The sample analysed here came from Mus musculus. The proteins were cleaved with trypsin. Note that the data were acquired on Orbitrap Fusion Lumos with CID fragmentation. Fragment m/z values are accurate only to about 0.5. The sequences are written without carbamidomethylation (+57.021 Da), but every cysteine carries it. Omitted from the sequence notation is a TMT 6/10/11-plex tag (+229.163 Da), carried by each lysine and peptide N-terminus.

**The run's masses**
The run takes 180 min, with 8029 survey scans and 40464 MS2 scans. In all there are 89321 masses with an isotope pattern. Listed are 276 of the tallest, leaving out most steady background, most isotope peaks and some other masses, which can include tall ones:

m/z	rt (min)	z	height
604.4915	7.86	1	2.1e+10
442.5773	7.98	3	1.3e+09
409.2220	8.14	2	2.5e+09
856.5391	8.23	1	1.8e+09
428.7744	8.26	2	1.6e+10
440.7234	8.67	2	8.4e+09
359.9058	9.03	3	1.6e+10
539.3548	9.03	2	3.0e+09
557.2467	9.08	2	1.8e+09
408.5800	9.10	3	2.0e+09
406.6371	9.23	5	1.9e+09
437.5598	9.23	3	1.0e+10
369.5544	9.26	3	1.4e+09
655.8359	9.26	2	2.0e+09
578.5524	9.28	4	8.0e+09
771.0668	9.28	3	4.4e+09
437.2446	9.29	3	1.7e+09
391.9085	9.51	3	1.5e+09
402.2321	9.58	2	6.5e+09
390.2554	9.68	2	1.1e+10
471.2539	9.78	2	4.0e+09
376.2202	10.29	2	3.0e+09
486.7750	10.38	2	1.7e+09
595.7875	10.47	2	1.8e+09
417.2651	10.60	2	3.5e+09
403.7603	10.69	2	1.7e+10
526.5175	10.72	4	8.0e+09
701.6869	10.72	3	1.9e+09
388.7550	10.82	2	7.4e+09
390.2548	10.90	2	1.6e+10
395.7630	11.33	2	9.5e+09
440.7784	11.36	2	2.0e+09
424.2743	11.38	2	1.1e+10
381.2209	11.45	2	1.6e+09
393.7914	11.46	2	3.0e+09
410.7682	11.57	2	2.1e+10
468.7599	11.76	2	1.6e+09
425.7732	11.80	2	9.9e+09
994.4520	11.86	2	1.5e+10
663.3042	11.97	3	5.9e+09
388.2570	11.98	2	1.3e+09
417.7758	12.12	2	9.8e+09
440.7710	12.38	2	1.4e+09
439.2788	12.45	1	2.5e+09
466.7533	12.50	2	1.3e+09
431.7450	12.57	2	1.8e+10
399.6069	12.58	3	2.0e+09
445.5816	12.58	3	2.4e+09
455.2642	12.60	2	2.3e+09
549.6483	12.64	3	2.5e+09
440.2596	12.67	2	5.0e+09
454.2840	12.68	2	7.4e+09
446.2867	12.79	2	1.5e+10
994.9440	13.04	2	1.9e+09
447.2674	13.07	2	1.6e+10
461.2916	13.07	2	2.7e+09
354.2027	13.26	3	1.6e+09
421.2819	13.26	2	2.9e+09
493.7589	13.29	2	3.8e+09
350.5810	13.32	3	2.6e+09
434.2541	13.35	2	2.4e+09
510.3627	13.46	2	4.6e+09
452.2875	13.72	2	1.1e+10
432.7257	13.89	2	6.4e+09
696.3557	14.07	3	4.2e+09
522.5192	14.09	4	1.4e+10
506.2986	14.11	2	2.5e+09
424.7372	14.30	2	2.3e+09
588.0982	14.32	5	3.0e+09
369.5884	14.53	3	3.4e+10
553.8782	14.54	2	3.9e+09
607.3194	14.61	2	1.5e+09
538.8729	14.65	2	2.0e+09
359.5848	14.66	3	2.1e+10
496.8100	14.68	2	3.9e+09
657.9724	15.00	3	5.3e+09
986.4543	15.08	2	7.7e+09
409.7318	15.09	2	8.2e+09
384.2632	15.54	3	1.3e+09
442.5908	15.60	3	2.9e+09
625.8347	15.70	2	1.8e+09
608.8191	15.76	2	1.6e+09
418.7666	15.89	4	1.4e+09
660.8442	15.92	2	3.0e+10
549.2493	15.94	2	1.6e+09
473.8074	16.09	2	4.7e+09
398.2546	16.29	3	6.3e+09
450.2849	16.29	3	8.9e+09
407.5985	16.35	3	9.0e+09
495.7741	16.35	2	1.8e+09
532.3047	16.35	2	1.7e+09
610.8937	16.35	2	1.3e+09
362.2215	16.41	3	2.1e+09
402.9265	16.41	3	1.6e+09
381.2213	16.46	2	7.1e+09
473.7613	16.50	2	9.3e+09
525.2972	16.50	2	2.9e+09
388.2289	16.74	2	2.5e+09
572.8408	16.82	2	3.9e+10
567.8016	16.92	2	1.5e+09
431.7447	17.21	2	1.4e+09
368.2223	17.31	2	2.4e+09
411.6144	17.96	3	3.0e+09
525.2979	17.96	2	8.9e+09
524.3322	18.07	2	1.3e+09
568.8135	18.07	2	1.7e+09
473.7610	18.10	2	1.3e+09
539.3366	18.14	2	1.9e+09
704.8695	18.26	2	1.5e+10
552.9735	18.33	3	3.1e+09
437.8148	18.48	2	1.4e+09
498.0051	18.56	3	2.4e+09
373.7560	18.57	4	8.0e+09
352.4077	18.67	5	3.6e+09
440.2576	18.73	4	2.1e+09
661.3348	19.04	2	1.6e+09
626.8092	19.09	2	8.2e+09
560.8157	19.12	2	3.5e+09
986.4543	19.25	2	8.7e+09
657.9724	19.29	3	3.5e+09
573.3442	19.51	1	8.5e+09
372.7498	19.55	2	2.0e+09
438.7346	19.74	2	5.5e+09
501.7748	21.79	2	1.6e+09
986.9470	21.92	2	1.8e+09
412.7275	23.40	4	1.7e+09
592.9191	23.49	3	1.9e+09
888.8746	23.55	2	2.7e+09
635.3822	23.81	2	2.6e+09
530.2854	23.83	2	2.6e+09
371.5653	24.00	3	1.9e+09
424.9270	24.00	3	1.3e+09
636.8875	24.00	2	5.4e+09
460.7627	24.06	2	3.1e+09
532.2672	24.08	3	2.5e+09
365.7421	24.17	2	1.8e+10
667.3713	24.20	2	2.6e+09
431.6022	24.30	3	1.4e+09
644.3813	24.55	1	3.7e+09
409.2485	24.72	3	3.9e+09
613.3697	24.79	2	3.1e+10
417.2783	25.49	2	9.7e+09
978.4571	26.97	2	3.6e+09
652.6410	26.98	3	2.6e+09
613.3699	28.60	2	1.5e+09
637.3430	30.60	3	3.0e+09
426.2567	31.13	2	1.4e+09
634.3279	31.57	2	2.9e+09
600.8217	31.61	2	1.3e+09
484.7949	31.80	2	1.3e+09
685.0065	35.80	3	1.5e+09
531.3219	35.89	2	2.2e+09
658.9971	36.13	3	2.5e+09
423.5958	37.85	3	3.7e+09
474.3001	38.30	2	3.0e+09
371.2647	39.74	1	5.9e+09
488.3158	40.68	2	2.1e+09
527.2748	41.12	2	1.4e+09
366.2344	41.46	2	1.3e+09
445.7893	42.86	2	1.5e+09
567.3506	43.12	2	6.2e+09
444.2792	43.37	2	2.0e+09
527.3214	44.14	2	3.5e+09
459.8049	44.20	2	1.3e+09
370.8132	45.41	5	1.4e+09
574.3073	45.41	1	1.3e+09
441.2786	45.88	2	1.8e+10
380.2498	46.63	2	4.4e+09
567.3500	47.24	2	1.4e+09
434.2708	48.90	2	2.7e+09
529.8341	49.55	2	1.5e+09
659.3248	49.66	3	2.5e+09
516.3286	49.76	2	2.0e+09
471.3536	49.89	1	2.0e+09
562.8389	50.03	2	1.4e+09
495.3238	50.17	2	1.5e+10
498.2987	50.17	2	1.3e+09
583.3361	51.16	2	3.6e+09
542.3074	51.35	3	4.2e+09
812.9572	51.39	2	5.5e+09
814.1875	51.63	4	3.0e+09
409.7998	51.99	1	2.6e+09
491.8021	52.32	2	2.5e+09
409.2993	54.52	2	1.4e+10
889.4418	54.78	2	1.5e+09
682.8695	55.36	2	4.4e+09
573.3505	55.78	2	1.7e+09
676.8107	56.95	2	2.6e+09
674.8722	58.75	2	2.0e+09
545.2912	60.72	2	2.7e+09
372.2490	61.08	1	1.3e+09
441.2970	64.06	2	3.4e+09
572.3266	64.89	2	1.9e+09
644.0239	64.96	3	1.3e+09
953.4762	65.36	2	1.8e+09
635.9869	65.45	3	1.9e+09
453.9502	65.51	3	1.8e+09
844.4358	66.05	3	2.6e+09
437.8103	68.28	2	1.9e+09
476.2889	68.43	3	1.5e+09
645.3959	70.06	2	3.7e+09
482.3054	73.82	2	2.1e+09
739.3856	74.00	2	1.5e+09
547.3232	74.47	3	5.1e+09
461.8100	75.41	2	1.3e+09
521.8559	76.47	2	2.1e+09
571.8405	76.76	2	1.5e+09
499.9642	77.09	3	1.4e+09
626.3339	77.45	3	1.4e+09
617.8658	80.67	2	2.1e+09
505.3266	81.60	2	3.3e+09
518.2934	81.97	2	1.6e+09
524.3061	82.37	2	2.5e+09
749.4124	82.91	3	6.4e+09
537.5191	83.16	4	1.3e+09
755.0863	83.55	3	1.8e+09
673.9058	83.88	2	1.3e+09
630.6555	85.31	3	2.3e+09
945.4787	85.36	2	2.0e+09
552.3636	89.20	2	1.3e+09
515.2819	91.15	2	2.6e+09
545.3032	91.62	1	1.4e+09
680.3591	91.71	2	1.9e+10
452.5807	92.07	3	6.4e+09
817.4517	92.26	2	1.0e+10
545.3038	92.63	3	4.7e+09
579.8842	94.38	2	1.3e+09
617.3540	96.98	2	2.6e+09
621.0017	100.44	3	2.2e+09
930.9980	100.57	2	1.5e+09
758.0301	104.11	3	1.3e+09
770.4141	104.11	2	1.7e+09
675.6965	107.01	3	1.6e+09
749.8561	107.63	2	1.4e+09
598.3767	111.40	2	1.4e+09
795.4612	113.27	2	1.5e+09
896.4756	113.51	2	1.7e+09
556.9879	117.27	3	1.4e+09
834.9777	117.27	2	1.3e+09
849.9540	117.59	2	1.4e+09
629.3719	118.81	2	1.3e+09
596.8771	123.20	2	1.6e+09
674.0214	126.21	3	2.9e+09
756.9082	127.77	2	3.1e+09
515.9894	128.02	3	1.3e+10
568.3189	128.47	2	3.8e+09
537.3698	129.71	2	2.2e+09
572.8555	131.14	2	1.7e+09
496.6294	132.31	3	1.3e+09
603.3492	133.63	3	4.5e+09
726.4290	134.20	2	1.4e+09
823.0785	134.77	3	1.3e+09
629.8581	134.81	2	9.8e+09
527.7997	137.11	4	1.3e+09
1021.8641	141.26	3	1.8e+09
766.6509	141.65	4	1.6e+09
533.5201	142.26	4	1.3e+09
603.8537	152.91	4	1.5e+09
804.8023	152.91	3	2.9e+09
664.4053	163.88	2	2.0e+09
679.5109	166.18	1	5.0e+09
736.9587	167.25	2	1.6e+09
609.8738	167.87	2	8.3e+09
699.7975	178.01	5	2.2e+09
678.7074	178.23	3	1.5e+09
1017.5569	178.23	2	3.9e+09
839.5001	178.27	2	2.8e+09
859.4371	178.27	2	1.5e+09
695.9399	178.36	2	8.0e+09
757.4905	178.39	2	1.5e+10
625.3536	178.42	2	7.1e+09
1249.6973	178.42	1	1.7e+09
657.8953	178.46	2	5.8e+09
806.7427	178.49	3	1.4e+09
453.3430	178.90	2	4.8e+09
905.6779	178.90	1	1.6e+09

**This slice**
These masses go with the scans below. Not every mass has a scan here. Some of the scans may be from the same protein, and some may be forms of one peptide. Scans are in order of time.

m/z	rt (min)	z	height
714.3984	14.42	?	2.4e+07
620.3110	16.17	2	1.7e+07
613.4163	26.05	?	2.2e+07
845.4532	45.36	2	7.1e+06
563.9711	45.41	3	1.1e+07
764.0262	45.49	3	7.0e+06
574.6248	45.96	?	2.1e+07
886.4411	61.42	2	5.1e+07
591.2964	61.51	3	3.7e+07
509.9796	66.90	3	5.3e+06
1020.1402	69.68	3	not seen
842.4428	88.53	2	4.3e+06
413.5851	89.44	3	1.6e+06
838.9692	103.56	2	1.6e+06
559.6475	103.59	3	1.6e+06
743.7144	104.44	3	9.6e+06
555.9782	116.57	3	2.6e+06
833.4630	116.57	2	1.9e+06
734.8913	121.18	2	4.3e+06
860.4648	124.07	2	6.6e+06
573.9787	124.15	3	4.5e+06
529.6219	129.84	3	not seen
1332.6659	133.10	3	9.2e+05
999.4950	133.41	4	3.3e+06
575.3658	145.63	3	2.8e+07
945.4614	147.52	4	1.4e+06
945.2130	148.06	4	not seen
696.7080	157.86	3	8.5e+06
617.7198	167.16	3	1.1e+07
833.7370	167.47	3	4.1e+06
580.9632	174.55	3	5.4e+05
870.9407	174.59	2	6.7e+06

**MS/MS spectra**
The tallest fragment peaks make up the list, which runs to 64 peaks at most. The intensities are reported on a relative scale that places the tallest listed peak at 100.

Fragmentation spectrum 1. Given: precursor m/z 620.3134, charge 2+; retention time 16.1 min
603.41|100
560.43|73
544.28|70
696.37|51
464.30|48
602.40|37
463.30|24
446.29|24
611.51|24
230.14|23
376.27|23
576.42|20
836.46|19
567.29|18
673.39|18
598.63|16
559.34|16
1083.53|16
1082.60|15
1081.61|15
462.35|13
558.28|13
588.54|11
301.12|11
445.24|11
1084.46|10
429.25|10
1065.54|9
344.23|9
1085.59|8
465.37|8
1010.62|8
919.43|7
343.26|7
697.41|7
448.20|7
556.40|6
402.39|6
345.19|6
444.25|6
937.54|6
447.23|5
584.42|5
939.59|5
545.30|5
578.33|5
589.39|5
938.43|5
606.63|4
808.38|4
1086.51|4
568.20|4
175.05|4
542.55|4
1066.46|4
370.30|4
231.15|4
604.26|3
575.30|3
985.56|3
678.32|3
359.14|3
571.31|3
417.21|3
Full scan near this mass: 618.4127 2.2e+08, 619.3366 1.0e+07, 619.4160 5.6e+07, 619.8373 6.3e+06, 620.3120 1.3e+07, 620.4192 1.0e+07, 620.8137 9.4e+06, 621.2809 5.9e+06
Likeliest peptide: AQDEYTQR
Probability: 0.90
Protein: Synaptic vesicle glycoprotein 2C (Sv2c, Q69ZS6)
Matched peaks: 175.05 -> y1, 301.12 -> b1, 429.25 -> b2, 544.28 -> b3, 545.30 -> b3 isotope, 567.29 -> y4, 568.20 -> y4 isotope, 611.51 -> precursor-H2O^2, 673.39 -> b4, 678.32 -> y5-H2O, 696.37 -> y5, 697.41 -> y5 isotope, 808.38 -> a5, 836.46 -> b5, 919.43 -> b6-H2O, 937.54 -> b6, 1065.54 -> b7, 1066.46 -> b7 isotope

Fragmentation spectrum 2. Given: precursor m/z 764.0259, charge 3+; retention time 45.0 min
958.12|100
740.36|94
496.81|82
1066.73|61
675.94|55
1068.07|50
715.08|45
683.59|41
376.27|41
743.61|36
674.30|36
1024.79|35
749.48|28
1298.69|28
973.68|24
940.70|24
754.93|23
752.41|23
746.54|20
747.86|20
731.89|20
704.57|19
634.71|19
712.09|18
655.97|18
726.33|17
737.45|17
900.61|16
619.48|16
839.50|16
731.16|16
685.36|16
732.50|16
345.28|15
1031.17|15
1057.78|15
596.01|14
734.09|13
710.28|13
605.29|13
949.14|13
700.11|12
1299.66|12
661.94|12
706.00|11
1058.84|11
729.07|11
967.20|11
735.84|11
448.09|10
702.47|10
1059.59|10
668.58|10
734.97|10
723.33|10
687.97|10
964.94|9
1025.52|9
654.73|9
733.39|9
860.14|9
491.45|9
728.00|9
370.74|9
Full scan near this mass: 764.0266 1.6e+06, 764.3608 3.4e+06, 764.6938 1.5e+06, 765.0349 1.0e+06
Likeliest peptide: DCSREDTQETSFNDK
Probability: 0.99
Protein: Neutrophilic granule protein (Ngp, O08692)
Matched peaks: 345.28 -> b1, 376.27 -> y1, 491.45 -> y2, 496.81 -> b6^2, 605.29 -> y3, 675.94 -> b9^2, 726.33 -> b10^2, 752.41 -> y4, 839.50 -> y5, 900.61 -> b13^2, 940.70 -> y6, 949.14 -> b14-H2O^2, 958.12 -> b14^2, 973.68 -> y14^2, 1298.69 -> y9, 1299.66 -> y9 isotope

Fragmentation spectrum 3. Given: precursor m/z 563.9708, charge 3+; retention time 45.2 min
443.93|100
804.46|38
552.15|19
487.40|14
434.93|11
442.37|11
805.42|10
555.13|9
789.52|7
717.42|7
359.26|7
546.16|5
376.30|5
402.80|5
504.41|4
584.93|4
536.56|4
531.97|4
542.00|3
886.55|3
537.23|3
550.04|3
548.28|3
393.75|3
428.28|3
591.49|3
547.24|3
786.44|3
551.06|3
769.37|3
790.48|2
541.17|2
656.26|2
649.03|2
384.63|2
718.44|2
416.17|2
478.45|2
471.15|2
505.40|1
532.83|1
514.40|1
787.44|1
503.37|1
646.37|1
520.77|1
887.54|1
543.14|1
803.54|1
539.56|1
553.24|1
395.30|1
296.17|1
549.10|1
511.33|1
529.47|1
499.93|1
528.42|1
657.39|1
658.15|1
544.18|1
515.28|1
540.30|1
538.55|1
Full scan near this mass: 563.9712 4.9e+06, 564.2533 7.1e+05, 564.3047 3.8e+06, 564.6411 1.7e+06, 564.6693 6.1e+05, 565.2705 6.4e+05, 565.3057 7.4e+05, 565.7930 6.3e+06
Likeliest peptide: GGMNGASPPTSQK
Probability: 0.98
Protein: Myomesin-1 (Myom1, Q62234)
Matched peaks: 376.30 -> y1, 393.75 -> b7-H2O^2, 402.80 -> b7^2, 434.93 -> y6-H2O^2, 442.37 -> b8-H2O^2, 443.93 -> y6^2, 487.40 -> y7^2 or y2-NH3, 504.41 -> y2, 505.40 -> y2 isotope, 584.93 -> b11-H2O^2, 591.49 -> y3, 717.42 -> b6, 718.44 -> b6 isotope, 786.44 -> b7-H2O, 787.44 -> b7-H2O isotope, 789.52 -> y5, 790.48 -> y5 isotope, 804.46 -> b7, 805.42 -> b7 isotope, 886.55 -> y6, 887.54 -> y6 isotope

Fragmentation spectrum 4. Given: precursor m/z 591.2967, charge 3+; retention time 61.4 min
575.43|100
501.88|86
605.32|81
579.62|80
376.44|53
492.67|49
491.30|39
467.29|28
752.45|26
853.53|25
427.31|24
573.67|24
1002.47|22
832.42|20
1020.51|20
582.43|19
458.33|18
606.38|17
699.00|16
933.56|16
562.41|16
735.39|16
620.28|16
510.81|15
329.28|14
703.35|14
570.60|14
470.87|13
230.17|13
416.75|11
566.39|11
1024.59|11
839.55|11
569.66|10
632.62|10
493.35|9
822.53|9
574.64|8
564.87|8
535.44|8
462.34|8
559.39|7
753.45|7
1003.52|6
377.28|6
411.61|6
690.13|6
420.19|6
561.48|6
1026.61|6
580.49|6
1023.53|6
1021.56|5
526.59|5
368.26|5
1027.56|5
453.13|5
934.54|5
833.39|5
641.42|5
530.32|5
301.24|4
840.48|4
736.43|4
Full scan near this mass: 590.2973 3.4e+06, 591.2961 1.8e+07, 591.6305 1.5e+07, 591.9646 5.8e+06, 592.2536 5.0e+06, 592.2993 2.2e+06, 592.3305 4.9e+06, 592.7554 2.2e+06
Compared with scan 2, this peptide measures about 518.19 Da lighter. Shared peaks include that scan's y1, y2, y3, y4 and y5. Moved by the same mass, divided by the ion's charge: that scan's b9^2 to 416.75 (b5^2 here), b10^2 to 467.29 (b6^2 here), b14^2 to 699.00 (b10^2 here).
Likeliest peptide: EDTQETSFNDK
Probability: 0.99
Protein: Neutrophilic granule protein (Ngp, O08692)
Matched peaks: 376.44 -> y1, 377.28 -> y1 isotope, 416.75 -> b5^2, 420.19 -> y5^2, 458.33 -> b6-H2O^2, 467.29 -> b6^2, 470.87 -> y6^2, 491.30 -> y2, 501.88 -> b7-H2O^2, 510.81 -> b7^2, 535.44 -> y7^2, 575.43 -> b8-H2O^2 or b3, 605.32 -> y3, 606.38 -> y3 isotope, 699.00 -> b10^2, 703.35 -> b4, 735.39 -> y4-NH3, 736.43 -> y4-NH3 isotope, 752.45 -> y4, 753.45 -> y4 isotope, 832.42 -> b5, 833.39 -> b5 isotope, 839.55 -> y5, 840.48 -> y5 isotope, 933.56 -> b6, 934.54 -> b6 isotope, 1002.47 -> b7-H2O, 1020.51 -> b7, 1021.56 -> b7 isotope

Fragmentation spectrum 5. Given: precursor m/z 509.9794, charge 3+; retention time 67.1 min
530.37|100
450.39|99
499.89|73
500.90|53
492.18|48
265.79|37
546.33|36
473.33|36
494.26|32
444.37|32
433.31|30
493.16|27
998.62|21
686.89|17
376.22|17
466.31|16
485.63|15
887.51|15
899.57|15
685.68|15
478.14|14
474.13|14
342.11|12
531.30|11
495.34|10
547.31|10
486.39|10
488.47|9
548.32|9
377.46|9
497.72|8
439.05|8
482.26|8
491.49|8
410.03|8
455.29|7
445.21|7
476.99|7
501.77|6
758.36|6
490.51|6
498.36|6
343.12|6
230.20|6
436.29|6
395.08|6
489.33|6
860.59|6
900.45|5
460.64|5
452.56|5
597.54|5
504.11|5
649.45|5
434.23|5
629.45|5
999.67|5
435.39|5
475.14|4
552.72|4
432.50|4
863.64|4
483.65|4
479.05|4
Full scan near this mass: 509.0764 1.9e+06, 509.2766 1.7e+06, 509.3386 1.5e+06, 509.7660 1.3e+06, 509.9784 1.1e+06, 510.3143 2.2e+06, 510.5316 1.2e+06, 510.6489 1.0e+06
Likeliest peptide: REVVGEVPGK
Probability: 0.98
Protein: Myomesin-1 (Myom1, Q62234)
Matched peaks: 265.79 -> y3^2, 376.22 -> y1, 433.31 -> y2, 434.23 -> y2 isotope, 450.39 -> b6^2, 499.89 -> b7^2, 530.37 -> y3, 531.30 -> y3 isotope, 629.45 -> y4, 899.57 -> b6, 900.45 -> b6 isotope, 998.62 -> b7, 999.67 -> b7 isotope

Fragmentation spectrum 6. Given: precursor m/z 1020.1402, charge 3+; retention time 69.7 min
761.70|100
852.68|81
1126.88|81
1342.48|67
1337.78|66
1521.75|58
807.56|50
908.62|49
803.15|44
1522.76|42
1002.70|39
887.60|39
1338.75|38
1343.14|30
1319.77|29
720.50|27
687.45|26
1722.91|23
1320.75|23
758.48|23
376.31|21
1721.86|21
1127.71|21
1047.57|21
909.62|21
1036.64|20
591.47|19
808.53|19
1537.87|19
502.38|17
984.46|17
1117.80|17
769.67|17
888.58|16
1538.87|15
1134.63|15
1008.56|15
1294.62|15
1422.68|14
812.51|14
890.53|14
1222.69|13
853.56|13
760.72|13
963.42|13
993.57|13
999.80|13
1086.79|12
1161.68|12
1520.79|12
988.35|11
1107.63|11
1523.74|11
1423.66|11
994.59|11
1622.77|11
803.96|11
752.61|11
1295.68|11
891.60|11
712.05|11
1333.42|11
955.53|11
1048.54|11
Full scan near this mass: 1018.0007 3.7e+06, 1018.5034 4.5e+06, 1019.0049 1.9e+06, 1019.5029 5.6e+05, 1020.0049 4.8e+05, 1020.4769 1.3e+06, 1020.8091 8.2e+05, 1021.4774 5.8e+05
Likeliest peptide: NSAGQAECSCQVTVDDAQTSENTK
Probability: 0.99
Protein: Myosin light chain kinase, smooth muscle (Mylk, Q6PDN3)
Matched peaks: 376.31 -> y1, 502.38 -> b3, 591.47 -> y3, 687.45 -> b5, 712.05 -> b11^2, 720.50 -> y4, 752.61 -> b12-H2O^2, 758.48 -> b6, 761.70 -> b12^2, 769.67 -> y12^2, 803.15 -> b13-H2O^2, 807.56 -> y5, 808.53 -> y5 isotope, 852.68 -> b14-H2O^2, 887.60 -> b7, 888.58 -> b7 isotope, 890.53 -> y6-H2O, 908.62 -> y6, 909.62 -> y6 isotope, 963.42 -> y15^2, 1036.64 -> y7, 1047.57 -> b8, 1048.54 -> b8 isotope, 1086.79 -> y17^2, 1107.63 -> y8, 1117.80 -> b19-H2O^2, 1126.88 -> b19^2, 1134.63 -> b9, 1222.69 -> y9, 1294.62 -> b10, 1295.68 -> b10 isotope, 1319.77 -> y10-H2O, 1320.75 -> y10-H2O isotope, 1337.78 -> y10, 1338.75 -> y10 isotope, 1342.48 -> b23^2, 1422.68 -> b11, 1423.66 -> b11 isotope, 1520.79 -> y12-NH3, 1521.75 -> b12, 1522.76 -> b12 isotope, 1537.87 -> y12, 1538.87 -> y12 isotope, 1622.77 -> b13, 1721.86 -> b14, 1722.91 -> b14 isotope

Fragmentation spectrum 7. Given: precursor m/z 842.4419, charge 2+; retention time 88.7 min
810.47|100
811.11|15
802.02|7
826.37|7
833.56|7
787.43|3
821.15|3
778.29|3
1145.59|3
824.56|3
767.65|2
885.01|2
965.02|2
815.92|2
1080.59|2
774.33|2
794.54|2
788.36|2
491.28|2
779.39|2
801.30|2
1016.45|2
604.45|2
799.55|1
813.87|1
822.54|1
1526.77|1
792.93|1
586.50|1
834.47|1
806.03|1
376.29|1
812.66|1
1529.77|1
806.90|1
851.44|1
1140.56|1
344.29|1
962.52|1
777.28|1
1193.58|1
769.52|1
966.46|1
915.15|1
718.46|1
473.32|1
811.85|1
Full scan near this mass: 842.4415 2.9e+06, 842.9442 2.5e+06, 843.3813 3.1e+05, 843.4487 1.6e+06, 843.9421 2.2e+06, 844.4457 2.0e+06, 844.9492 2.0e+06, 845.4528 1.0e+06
Likeliest peptide: NFINDEM[Oxidation]QAK
Probability: 0.90
Protein: Protein-L-isoaspartate O-methyltransferase domain-containing protein 1 (Pcmtd1, P59913)
Matched peaks: 1080.59 -> y7

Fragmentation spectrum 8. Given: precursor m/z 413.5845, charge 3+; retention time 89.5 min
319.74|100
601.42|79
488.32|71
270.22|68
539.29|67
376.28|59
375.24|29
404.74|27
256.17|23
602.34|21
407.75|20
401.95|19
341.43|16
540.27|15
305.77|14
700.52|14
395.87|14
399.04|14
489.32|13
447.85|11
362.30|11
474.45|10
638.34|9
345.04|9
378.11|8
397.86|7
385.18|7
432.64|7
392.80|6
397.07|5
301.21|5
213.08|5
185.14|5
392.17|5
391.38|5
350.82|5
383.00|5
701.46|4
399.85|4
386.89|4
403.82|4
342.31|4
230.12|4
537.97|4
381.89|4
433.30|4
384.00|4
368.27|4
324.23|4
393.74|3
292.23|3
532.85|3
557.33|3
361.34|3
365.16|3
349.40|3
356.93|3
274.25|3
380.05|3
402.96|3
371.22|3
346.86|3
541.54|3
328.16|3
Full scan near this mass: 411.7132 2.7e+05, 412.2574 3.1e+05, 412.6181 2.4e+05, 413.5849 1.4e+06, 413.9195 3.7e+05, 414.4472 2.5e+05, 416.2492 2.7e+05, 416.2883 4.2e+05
Likeliest peptide: N[Deamidated]GHVLLTVR
Probability: 0.99
Protein: Membrane-associated guanylate kinase, WW and PDZ domain-containing protein 3 (Magi3, Q9EQJ9)
Matched peaks: 256.17 -> y2-H2O, 270.22 -> b3^2, 274.25 -> y2, 301.21 -> y5^2, 319.74 -> b4^2, 350.82 -> y6^2, 375.24 -> y3, 376.28 -> b5^2, 385.18 -> b2-NH3, 407.75 -> precursor-H2O^3, 447.85 -> y8^2, 474.45 -> b7-H2O^2, 488.32 -> y4, 489.32 -> y4 isotope, 532.85 -> b8^2, 539.29 -> b3, 540.27 -> b3 isotope, 601.42 -> y5, 602.34 -> y5 isotope, 638.34 -> b4, 700.52 -> y6, 701.46 -> y6 isotope

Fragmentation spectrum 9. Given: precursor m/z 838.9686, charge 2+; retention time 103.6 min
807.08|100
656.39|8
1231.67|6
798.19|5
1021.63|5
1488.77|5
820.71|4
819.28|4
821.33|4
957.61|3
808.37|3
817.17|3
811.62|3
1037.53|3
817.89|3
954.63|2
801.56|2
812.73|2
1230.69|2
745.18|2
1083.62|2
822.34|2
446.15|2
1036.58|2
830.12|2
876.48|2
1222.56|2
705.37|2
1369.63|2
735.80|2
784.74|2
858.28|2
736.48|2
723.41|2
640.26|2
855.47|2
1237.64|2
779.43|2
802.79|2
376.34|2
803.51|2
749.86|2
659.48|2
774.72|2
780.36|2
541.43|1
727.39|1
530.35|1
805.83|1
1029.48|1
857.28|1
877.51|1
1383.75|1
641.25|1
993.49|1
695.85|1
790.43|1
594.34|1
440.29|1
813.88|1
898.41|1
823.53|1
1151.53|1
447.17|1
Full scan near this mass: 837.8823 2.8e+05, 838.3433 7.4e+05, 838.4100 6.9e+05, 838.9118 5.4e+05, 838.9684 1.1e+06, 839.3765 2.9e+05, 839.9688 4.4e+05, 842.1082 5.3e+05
Likeliest peptide: PLTDAQVEAM[Oxidation]K
Probability: 0.90
Protein: Symplekin (Sympk, Q80X82)
Matched peaks: 656.39 -> b4, 830.12 -> precursor-H2O^2, 954.63 -> b7, 1021.63 -> y7, 1083.62 -> b8

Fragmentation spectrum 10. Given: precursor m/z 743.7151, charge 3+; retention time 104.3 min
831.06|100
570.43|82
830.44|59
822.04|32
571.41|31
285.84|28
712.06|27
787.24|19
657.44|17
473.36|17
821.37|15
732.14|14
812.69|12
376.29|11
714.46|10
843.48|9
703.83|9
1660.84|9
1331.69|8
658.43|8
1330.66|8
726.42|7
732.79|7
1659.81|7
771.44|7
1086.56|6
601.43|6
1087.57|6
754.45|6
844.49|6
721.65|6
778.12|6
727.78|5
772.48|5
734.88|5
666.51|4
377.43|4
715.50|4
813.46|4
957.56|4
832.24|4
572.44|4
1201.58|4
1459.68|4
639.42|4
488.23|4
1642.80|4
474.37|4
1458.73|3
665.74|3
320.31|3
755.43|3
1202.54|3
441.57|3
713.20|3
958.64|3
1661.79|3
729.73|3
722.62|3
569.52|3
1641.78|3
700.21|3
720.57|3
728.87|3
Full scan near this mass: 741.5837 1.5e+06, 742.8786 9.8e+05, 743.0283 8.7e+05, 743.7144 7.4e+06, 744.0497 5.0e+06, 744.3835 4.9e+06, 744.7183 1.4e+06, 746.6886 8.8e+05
Likeliest peptide: EELLENEDEQNSPPK
Probability: 0.99
Protein: Sister chromatid cohesion protein PDS5 homolog B (Pds5b, Q4VA53)
Matched peaks: 285.84 -> y3^2, 376.29 -> y1, 473.36 -> y2, 474.37 -> y2 isotope, 488.23 -> b2, 570.43 -> y3, 571.41 -> y3 isotope, 639.42 -> y4-H2O, 657.44 -> y4, 658.43 -> y4 isotope, 665.74 -> b9^2, 714.46 -> b4, 715.50 -> b4 isotope, 754.45 -> y5-NH3, 755.43 -> y5-NH3 isotope, 771.44 -> y5, 787.24 -> b11^2, 821.37 -> b12-H2O^2, 830.44 -> b12^2, 843.48 -> b5, 844.49 -> b5 isotope, 957.56 -> b6, 958.64 -> b6 isotope, 1086.56 -> b7, 1201.58 -> b8, 1202.54 -> b8 isotope, 1330.66 -> b9, 1331.69 -> b9 isotope, 1458.73 -> b10, 1459.68 -> b10 isotope, 1641.78 -> b12-H2O, 1642.80 -> b12-NH3, 1659.81 -> b12

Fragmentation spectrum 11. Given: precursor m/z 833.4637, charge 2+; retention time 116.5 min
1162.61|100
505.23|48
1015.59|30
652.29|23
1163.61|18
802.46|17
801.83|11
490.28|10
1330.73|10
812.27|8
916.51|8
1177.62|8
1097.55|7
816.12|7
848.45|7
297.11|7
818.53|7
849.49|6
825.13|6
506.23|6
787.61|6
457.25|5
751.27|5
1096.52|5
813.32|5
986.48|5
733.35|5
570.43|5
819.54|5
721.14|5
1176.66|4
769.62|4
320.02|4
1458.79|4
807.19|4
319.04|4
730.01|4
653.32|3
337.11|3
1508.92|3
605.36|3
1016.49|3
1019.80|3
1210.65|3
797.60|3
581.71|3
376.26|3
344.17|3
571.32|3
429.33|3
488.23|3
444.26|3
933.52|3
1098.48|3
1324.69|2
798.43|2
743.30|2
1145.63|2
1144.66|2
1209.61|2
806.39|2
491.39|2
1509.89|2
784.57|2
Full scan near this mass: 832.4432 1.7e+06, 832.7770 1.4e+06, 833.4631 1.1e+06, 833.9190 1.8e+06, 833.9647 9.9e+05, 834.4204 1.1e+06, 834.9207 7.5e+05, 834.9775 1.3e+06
Likeliest peptide: NLIYDNVDNK
Probability: 0.90
Protein: Plakophilin-3 (Pkp3, Q9QY23)
Matched peaks: 344.17 -> b1, 376.26 -> y1, 429.33 -> a2, 457.25 -> b2, 490.28 -> y2, 491.39 -> y2 isotope, 570.43 -> b3, 605.36 -> y3, 733.35 -> b4, 818.53 -> y5, 848.45 -> b5, 916.51 -> y6-NH3, 933.52 -> y6, 1096.52 -> y7, 1176.66 -> b8, 1209.61 -> y8

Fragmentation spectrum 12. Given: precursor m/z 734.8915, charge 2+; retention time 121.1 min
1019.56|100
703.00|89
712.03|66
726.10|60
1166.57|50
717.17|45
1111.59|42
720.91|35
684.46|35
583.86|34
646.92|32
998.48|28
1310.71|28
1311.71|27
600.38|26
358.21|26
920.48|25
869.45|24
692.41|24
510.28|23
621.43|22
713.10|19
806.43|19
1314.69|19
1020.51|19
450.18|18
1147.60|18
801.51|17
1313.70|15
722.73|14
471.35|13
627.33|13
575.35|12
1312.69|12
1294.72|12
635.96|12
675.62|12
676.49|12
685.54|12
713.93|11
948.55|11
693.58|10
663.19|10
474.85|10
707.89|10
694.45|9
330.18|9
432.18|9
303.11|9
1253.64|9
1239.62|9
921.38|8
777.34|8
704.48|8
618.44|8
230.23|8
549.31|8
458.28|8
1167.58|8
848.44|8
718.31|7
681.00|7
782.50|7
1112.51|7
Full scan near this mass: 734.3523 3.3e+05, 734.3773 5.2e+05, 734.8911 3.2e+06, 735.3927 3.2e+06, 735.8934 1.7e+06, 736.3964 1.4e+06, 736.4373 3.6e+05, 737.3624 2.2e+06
Likeliest peptide: QIESNFAQFR
Probability: 0.99
Protein: Dystrophin (Dmd, P11531)
Matched peaks: 330.18 -> a1, 358.21 -> b1, 432.18 -> y3-H2O, 450.18 -> y3, 471.35 -> b2, 600.38 -> b3, 726.10 -> precursor-H2O^2, 782.50 -> y6, 801.51 -> b5, 869.45 -> y7, 920.48 -> a6, 948.55 -> b6, 998.48 -> y8, 1019.56 -> b7, 1020.51 -> b7 isotope, 1111.59 -> y9, 1112.51 -> y9 isotope, 1147.60 -> b8, 1294.72 -> b9

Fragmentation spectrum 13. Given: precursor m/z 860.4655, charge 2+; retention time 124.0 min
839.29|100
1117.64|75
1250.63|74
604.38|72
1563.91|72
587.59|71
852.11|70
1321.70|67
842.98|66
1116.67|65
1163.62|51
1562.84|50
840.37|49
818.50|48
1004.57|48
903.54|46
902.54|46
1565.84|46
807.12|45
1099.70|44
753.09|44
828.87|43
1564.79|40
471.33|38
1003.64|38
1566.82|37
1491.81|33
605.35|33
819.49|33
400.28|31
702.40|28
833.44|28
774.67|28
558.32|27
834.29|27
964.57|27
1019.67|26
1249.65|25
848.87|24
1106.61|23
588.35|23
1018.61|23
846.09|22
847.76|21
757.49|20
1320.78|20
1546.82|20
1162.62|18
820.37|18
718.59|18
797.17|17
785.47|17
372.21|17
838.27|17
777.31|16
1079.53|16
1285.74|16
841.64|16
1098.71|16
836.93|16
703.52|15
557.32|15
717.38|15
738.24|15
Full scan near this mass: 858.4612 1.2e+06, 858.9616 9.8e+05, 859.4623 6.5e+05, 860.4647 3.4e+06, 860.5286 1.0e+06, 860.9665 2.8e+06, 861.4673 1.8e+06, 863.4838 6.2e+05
Likeliest peptide: GLASGSAETLPANFR
Probability: 0.99
Protein: Liprin-alpha 1 (Ppfia1, B8QI33)
Matched peaks: 372.21 -> a2, 400.28 -> b2, 471.33 -> b3, 558.32 -> b4, 604.38 -> y5, 605.35 -> y5 isotope, 702.40 -> b6, 703.52 -> b6 isotope, 717.38 -> y6 or y14^2, 818.50 -> y7, 819.49 -> y7 isotope, 902.54 -> b8, 1003.64 -> b9, 1018.61 -> y9, 1098.71 -> b10-H2O, 1116.67 -> b10, 1162.62 -> y11, 1249.65 -> y12, 1320.78 -> y13

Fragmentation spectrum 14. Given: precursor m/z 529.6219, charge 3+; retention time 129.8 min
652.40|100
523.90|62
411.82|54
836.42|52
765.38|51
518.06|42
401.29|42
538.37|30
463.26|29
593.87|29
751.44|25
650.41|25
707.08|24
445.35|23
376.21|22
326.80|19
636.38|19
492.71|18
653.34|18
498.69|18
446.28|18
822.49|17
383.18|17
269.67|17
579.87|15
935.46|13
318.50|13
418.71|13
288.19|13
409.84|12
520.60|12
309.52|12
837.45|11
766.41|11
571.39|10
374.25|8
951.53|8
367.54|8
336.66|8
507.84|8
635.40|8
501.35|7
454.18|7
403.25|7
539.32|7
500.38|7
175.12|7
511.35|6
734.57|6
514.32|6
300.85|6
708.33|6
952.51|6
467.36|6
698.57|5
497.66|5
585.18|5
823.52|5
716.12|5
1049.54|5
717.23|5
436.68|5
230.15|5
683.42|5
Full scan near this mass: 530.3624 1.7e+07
Likeliest peptide: SEW[Trp->Kynurenin]EAVNHLLR
Probability: 0.90
Protein: Dystrophin (Dmd, P11531)
Matched peaks: 175.12 -> y1, 269.67 -> y4^2, 288.19 -> y2, 326.80 -> y5^2, 376.21 -> y6^2, 401.29 -> y3, 409.84 -> b5-H2O^2, 411.82 -> y7^2, 418.71 -> b5^2, 467.36 -> y8-H2O^2, 523.90 -> precursor-H2O^3, 538.37 -> y4, 539.32 -> y4 isotope, 571.39 -> y9^2, 593.87 -> b8^2, 635.40 -> y5-NH3, 636.38 -> b3, 650.41 -> b9^2, 652.40 -> y5, 653.34 -> y5 isotope, 707.08 -> b10^2, 751.44 -> y6, 765.38 -> b4, 766.41 -> b4 isotope, 822.49 -> y7, 823.52 -> y7 isotope, 836.42 -> b5, 837.45 -> b5 isotope, 935.46 -> b6, 951.53 -> y8, 952.51 -> y8 isotope, 1049.54 -> b7

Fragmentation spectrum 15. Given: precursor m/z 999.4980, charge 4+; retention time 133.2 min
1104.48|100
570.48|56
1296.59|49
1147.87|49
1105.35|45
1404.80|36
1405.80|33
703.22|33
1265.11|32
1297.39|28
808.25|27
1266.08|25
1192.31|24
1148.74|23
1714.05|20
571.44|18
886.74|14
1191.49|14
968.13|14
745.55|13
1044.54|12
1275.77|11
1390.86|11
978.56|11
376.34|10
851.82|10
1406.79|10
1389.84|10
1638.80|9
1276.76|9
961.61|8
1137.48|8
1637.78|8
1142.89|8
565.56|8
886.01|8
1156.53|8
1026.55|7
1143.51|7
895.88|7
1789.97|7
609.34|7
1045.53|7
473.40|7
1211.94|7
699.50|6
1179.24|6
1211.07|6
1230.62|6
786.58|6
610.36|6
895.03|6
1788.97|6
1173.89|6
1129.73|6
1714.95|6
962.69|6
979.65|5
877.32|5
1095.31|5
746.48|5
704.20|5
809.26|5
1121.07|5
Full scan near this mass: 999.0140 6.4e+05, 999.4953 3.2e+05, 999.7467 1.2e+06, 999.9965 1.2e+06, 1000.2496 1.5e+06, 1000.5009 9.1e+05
Likeliest peptide: EVSTVSESVQEPLSSPPQEAAPEEEQSQSEPPK
Probability: 0.90
Protein: Myomesin-1 (Myom1, Q62234)
Matched peaks: 376.34 -> y1, 473.40 -> y2, 565.56 -> y8^2, 570.48 -> y3, 571.44 -> y3 isotope, 699.50 -> y4, 703.22 -> b11^2, 745.55 -> b5, 746.48 -> b5 isotope, 786.58 -> y5, 808.25 -> b13^2, 851.82 -> b14^2, 895.03 -> b15^2, 961.61 -> b7, 962.69 -> b7 isotope, 1095.31 -> y18-H2O^2, 1104.48 -> y18^2, 1129.73 -> y8, 1147.87 -> y19^2, 1191.49 -> y20^2 or b21^2, 1275.77 -> b10, 1276.76 -> b10 isotope, 1296.59 -> y22^2, 1404.80 -> b11, 1405.80 -> b11 isotope, 1788.97 -> b15, 1789.97 -> b15 isotope

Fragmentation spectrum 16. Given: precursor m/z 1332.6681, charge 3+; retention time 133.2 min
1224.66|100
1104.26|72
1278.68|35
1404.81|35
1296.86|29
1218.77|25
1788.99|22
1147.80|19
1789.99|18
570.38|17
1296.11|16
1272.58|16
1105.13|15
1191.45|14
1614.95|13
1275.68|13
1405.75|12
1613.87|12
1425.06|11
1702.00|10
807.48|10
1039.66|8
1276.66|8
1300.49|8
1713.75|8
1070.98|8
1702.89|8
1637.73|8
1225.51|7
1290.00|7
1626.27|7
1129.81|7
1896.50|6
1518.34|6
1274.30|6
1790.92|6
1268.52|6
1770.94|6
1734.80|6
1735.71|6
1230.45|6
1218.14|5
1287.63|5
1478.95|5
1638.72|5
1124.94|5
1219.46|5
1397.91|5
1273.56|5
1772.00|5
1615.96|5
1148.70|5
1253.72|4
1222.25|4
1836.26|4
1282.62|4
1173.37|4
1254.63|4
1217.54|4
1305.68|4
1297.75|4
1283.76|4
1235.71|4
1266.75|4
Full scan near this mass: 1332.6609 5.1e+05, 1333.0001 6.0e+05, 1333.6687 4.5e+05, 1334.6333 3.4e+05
Likeliest peptide: EVSTVSESVQEPLSSPPQEAAPEEEQSQSEPPK isolated at M+1
Probability: 0.60
Could also be: EVSTVSESVQEPLSSPPQ[Deamidated]EAAPEEEQSQSEPPK, 0.10
Either deamidation, or the instrument picked a heavier isotope.
Protein: Myomesin-1 (Myom1, Q62234), if the peptide is right
Matched peaks (best match): 570.38 -> y3, 807.48 -> y12^2, 1104.26 -> y18^2, 1147.80 -> y19^2 or b9, 1191.45 -> y20^2, 1275.68 -> b10, 1276.66 -> b10 isotope, 1296.11 -> y22^2 or b23-H2O^2, 1404.81 -> b11, 1405.75 -> b11 isotope, 1425.06 -> y24^2 or b25-H2O^2, 1613.87 -> y12, 1614.95 -> b13, 1615.96 -> b13 isotope, 1702.00 -> b14, 1702.89 -> b14 isotope, 1770.94 -> b15-H2O, 1788.99 -> b15, 1789.99 -> b15 isotope

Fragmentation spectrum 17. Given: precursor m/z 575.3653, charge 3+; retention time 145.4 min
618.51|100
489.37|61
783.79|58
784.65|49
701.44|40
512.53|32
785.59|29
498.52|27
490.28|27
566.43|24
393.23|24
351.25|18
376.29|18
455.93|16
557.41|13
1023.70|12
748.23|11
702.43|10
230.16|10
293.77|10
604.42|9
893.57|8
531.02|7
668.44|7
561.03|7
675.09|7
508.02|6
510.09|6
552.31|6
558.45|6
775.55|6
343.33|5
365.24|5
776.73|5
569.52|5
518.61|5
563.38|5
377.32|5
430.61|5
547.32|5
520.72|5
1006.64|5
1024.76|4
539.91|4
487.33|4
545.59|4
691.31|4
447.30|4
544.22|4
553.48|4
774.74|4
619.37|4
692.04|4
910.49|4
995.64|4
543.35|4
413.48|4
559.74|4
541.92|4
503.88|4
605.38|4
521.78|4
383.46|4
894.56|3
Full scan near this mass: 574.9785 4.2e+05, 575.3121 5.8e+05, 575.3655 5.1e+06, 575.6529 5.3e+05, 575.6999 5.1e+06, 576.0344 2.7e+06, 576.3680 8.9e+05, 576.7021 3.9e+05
Likeliest peptide: LSRVPAGLPDLK
Probability: 0.99
Protein: Biglycan (Bgn, P28653)
Matched peaks: 293.77 -> b3^2, 351.25 -> y4^2, 376.29 -> y1, 377.32 -> y1 isotope, 455.93 -> b7^2, 489.37 -> y2, 490.28 -> y2 isotope, 512.53 -> b8^2, 604.42 -> y3, 605.38 -> y3 isotope, 618.51 -> b10^2, 668.44 -> b4-NH3, 675.09 -> b11^2, 701.44 -> y4, 702.43 -> y4 isotope, 893.57 -> b7-NH3, 894.56 -> b7-NH3 isotope, 910.49 -> b7, 1006.64 -> b8-NH3, 1023.70 -> b8, 1024.76 -> b8 isotope

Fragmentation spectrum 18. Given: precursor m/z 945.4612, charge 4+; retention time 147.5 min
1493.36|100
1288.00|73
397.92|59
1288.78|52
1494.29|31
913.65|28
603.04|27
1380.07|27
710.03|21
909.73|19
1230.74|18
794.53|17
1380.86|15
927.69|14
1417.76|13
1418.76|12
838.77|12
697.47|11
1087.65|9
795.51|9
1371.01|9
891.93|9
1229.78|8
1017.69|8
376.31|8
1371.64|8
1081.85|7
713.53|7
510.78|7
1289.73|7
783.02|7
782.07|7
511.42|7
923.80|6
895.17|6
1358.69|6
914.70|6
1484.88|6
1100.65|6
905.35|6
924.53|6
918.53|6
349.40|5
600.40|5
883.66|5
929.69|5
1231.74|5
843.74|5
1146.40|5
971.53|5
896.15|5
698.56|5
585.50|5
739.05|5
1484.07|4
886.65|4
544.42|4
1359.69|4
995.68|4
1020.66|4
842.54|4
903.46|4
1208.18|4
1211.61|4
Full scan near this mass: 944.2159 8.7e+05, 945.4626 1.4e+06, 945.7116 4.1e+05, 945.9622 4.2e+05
Likeliest peptide: ELLQEEEEEEEEEDILSRDPSPEPPSHK isolated at M+1
Probability: 0.99
Protein: Prolyl 3-hydroxylase 3 (P3h3, Q8CG70)
Matched peaks: 349.40 -> y4^2, 376.31 -> y1, 397.92 -> y5^2, 585.50 -> b3, 600.40 -> y3, 603.04 -> y9^2, 697.47 -> y4, 698.56 -> y4 isotope, 713.53 -> b4, 782.07 -> y12^2, 794.53 -> y5, 795.51 -> y5 isotope, 838.77 -> y13^2, 842.54 -> b5, 895.17 -> y14^2, 971.53 -> b6, 995.68 -> b14^2, 1020.66 -> y7, 1081.85 -> y17^2, 1100.65 -> b7, 1146.40 -> y18^2, 1211.61 -> b8-H2O, 1229.78 -> b8, 1288.00 -> b19^2, 1358.69 -> b9, 1359.69 -> b9 isotope, 1380.07 -> b21^2

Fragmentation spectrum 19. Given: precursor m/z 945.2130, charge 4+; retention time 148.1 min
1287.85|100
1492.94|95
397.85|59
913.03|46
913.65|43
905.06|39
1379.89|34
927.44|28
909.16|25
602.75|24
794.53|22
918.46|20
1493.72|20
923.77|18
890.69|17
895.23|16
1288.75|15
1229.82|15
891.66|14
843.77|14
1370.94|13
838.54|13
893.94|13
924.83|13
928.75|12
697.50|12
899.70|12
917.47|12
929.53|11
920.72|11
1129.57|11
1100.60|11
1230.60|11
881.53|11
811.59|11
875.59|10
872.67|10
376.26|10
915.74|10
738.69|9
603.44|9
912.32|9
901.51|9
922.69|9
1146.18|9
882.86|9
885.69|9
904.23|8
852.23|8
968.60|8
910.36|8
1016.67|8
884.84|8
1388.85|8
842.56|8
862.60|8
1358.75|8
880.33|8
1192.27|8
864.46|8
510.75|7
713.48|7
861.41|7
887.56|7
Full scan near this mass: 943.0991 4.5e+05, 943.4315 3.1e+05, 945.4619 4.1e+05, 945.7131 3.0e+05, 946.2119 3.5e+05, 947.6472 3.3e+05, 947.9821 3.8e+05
Likeliest peptide: ELLQEEEEEEEEEDILSRDPSPEPPSHK
Probability: 0.99
Protein: Prolyl 3-hydroxylase 3 (P3h3, Q8CG70)
Matched peaks: 376.26 -> y1, 397.85 -> y5^2, 510.75 -> y7^2, 697.50 -> y4, 713.48 -> b4, 738.69 -> y11^2, 794.53 -> y5, 842.56 -> b5, 895.23 -> y14^2, 923.77 -> y6, 924.83 -> y6 isotope, 1100.60 -> b7, 1146.18 -> y18^2, 1229.82 -> b8, 1287.85 -> b19^2, 1358.75 -> b9, 1370.94 -> b21-H2O^2, 1379.89 -> b21^2, 1492.94 -> b23^2

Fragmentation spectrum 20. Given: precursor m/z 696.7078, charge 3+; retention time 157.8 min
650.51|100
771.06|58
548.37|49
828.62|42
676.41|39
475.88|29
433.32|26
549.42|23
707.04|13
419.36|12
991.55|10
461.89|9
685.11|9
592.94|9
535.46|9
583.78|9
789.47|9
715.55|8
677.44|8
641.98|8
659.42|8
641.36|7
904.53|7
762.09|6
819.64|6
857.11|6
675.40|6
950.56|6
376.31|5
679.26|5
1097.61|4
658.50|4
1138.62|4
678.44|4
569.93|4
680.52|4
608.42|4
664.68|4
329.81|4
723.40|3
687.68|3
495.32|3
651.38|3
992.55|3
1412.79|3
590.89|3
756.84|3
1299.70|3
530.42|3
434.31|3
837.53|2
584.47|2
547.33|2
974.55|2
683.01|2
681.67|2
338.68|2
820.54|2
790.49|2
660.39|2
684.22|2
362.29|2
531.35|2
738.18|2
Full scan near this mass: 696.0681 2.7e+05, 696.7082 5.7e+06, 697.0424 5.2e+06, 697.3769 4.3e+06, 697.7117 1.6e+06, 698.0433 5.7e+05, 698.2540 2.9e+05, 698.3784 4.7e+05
Likeliest peptide: QHIDNLFSDLQDGK
Probability: 0.99
Protein: Dystrophin (Dmd, P11531)
Matched peaks: 338.68 -> y4^2, 376.31 -> y1, 419.36 -> b5^2, 433.32 -> y2, 434.31 -> y2 isotope, 475.88 -> b6^2, 495.32 -> b2, 530.42 -> y3-H2O, 548.37 -> y3, 569.93 -> y8^2, 583.78 -> b8-H2O^2, 592.94 -> b8^2, 608.42 -> b3, 641.36 -> b9-H2O^2, 650.51 -> b9^2, 658.50 -> y4-H2O, 659.42 -> y4-NH3, 660.39 -> y4-NH3 isotope, 676.41 -> y4, 677.44 -> y4 isotope, 707.04 -> b10^2, 723.40 -> b4, 771.06 -> b11^2, 789.47 -> y5, 790.49 -> y5 isotope, 828.62 -> b12^2, 837.53 -> b5, 904.53 -> y6, 950.56 -> b6, 974.55 -> y7-NH3, 991.55 -> y7, 992.55 -> y7 isotope, 1097.61 -> b7, 1138.62 -> y8, 1299.70 -> b9, 1412.79 -> b10

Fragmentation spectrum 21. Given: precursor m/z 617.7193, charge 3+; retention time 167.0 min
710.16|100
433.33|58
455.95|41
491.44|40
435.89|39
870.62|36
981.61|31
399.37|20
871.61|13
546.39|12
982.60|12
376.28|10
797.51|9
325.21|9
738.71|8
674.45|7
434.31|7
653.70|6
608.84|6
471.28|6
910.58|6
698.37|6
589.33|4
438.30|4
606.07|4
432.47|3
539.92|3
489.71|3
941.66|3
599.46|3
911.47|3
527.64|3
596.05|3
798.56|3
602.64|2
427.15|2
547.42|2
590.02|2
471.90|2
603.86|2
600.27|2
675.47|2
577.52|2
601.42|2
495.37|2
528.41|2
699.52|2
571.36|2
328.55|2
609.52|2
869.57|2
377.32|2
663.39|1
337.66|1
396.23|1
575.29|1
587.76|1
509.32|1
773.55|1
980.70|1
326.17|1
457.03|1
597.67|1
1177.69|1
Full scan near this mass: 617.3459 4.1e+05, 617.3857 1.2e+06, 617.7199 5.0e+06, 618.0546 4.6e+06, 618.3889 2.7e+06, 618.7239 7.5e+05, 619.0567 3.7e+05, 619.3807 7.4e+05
Likeliest peptide: TPNGVVLAPVQLGK
Probability: 0.99
Protein: Cytoplasmic dynein 1 heavy chain 1 (Dync1h1, Q9JHU4)
Matched peaks: 376.28 -> y1, 377.32 -> y1 isotope, 399.37 -> b6^2, 433.33 -> y2, 434.31 -> y2 isotope, 435.89 -> y6^2, 455.95 -> b7^2, 471.28 -> y7^2, 491.44 -> b8^2, 539.92 -> b9^2, 546.39 -> y3, 547.42 -> y3 isotope, 577.52 -> y9^2, 589.33 -> b10^2, 599.46 -> b4, 674.45 -> y4, 675.47 -> y4 isotope, 698.37 -> b5, 699.52 -> b5 isotope, 710.16 -> b12^2, 738.71 -> b13^2, 797.51 -> b6, 798.56 -> b6 isotope, 870.62 -> y6, 871.61 -> y6 isotope, 910.58 -> b7, 911.47 -> b7 isotope, 941.66 -> y7, 981.61 -> b8, 982.60 -> b8 isotope, 1177.69 -> b10

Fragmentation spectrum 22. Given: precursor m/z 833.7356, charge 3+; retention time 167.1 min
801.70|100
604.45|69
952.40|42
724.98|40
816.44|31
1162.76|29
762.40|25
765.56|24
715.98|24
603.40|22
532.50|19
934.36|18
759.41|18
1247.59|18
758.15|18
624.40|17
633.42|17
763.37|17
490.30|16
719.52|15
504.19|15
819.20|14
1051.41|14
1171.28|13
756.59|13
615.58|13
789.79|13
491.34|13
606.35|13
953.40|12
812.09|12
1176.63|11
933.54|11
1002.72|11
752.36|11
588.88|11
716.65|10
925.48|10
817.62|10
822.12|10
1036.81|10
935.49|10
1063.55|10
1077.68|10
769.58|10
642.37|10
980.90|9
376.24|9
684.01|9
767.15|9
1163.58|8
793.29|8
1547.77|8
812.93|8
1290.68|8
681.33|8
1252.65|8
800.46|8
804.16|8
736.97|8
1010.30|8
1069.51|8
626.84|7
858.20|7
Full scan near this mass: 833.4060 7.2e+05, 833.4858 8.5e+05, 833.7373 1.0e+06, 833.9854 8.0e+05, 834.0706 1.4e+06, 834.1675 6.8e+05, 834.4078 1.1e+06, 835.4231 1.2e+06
Likeliest peptide: VM[Oxidation]SSIGNELANSVW[Trp->Kynurenin]EEGSQGR
Probability: 0.90
Protein: Arf-GAP with GTPase, ANK repeat and PH domain-containing protein 1 (Agap1, Q8BXK8)
Matched peaks: 504.19 -> y5, 624.40 -> b10^2, 626.84 -> y11^2, 681.33 -> b11^2, 715.98 -> b12-H2O^2, 724.98 -> b12^2, 762.40 -> y7, 765.56 -> b13-H2O^2, 925.48 -> y17^2, 952.40 -> y8, 953.40 -> y8 isotope, 1051.41 -> y9, 1063.55 -> b8, 1176.63 -> b9, 1247.59 -> b10, 1252.65 -> y11, 1547.77 -> b13

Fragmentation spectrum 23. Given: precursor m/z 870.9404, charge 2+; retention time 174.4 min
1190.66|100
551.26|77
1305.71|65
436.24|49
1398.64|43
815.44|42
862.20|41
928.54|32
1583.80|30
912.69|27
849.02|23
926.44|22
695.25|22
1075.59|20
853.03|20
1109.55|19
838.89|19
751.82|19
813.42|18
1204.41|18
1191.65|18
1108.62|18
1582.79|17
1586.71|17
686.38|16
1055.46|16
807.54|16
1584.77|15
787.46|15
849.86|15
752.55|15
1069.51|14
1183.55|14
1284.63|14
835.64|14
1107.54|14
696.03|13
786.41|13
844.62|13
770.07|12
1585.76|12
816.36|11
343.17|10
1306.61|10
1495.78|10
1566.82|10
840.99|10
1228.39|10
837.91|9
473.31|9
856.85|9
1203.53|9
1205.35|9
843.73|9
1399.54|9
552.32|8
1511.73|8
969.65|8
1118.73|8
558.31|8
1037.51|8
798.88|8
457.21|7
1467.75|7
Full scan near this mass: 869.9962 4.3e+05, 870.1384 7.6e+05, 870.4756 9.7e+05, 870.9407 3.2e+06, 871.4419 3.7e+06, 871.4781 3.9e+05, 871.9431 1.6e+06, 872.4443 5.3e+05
Likeliest peptide: LNTQEIFDDW[Trp->Kynurenin]AR
Probability: 0.90
Protein: Cytoplasmic dynein 1 heavy chain 1 (Dync1h1, Q9JHU4)
Matched peaks: 343.17 -> b1, 436.24 -> y3, 457.21 -> b2, 551.26 -> y4, 552.32 -> y4 isotope, 558.31 -> b3, 686.38 -> b4, 787.46 -> a5, 813.42 -> y6, 815.44 -> b5, 816.36 -> b5 isotope, 862.20 -> precursor-H2O^2, 926.44 -> y7, 928.54 -> b6, 1037.51 -> y8-H2O, 1055.46 -> y8, 1075.59 -> b7, 1183.55 -> y9, 1190.66 -> b8, 1191.65 -> b8 isotope, 1284.63 -> y10, 1305.71 -> b9, 1306.61 -> b9 isotope, 1398.64 -> y11, 1399.54 -> y11 isotope, 1467.75 -> a10, 1495.78 -> b10, 1566.82 -> b11

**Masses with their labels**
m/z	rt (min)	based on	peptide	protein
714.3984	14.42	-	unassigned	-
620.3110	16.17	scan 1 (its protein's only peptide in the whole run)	AQDEYTQR	Sv2c (rests on one peptide)
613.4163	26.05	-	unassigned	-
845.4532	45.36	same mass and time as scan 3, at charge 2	GGMNGASPPTSQK	Myom1
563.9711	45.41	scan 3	GGMNGASPPTSQK	Myom1
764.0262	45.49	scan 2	DCSREDTQETSFNDK	Ngp
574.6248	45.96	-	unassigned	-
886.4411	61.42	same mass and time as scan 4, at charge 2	EDTQETSFNDK	Ngp
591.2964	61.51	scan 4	EDTQETSFNDK	Ngp
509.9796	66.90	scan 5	REVVGEVPGK	Myom1
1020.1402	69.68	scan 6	NSAGQAECSCQVTVDDAQTSENTK	Mylk
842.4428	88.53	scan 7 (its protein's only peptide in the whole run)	NFINDEM[Oxidation]QAK	Pcmtd1 (rests on one peptide)
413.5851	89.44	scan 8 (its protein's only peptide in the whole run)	N[Deamidated]GHVLLTVR	Magi3 (rests on one peptide)
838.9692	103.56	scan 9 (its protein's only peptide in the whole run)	PLTDAQVEAM[Oxidation]K	Sympk (rests on one peptide)
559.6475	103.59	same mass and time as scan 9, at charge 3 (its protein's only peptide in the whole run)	PLTDAQVEAM[Oxidation]K	Sympk (rests on one peptide)
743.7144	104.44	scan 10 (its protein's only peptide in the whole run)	EELLENEDEQNSPPK	Pds5b (rests on one peptide)
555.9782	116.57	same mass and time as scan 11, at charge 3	NLIYDNVDNK	Pkp3
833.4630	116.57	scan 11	NLIYDNVDNK	Pkp3
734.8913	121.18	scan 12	QIESNFAQFR	Dmd
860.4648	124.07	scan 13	GLASGSAETLPANFR	Ppfia1
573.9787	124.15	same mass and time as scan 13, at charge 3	GLASGSAETLPANFR	Ppfia1
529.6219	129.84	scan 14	SEW[Trp->Kynurenin]EAVNHLLR	Dmd
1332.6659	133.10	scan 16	EVSTVSESVQEPLSSPPQEAAPEEEQSQSEPPK isolated at M+1 (uncertain)	Myom1, if the peptide is right
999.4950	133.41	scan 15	EVSTVSESVQEPLSSPPQEAAPEEEQSQSEPPK	Myom1
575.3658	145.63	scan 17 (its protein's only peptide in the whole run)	LSRVPAGLPDLK	Bgn (rests on one peptide)
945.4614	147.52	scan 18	ELLQEEEEEEEEEDILSRDPSPEPPSHK isolated at M+1	P3h3
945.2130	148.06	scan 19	ELLQEEEEEEEEEDILSRDPSPEPPSHK	P3h3
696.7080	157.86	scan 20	QHIDNLFSDLQDGK	Dmd
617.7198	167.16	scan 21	TPNGVVLAPVQLGK	Dync1h1
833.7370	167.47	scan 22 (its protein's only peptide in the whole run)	VM[Oxidation]SSIGNELANSVW[Trp->Kynurenin]EEGSQGR	Agap1 (rests on one peptide)
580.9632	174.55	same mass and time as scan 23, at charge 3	LNTQEIFDDW[Trp->Kynurenin]AR	Dync1h1
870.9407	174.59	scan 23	LNTQEIFDDW[Trp->Kynurenin]AR	Dync1h1

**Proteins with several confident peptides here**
- Scans 2 and 4: 2 peptides of Neutrophilic granule protein (Ngp, O08692). These scans cover residues 118-132 of its 167 residues.
- Scans 3, 5 and 15: 3 peptides of Myomesin-1 (Myom1, Q62234). These scans cover residues 839-851, 875-907 and 955-964 of its 1667 residues. Scan 16 may belong here too.
- Scans 12, 14 and 20: 3 peptides of Dystrophin (Dmd, P11531). These scans cover residues 35-48, 1960-1969 and 2401-2411 of its 3678 residues.
- Scans 21 and 23: 2 peptides of Cytoplasmic dynein 1 heavy chain 1 (Dync1h1, Q9JHU4). These scans cover residues 691-702 and 2642-2655 of its 4644 residues.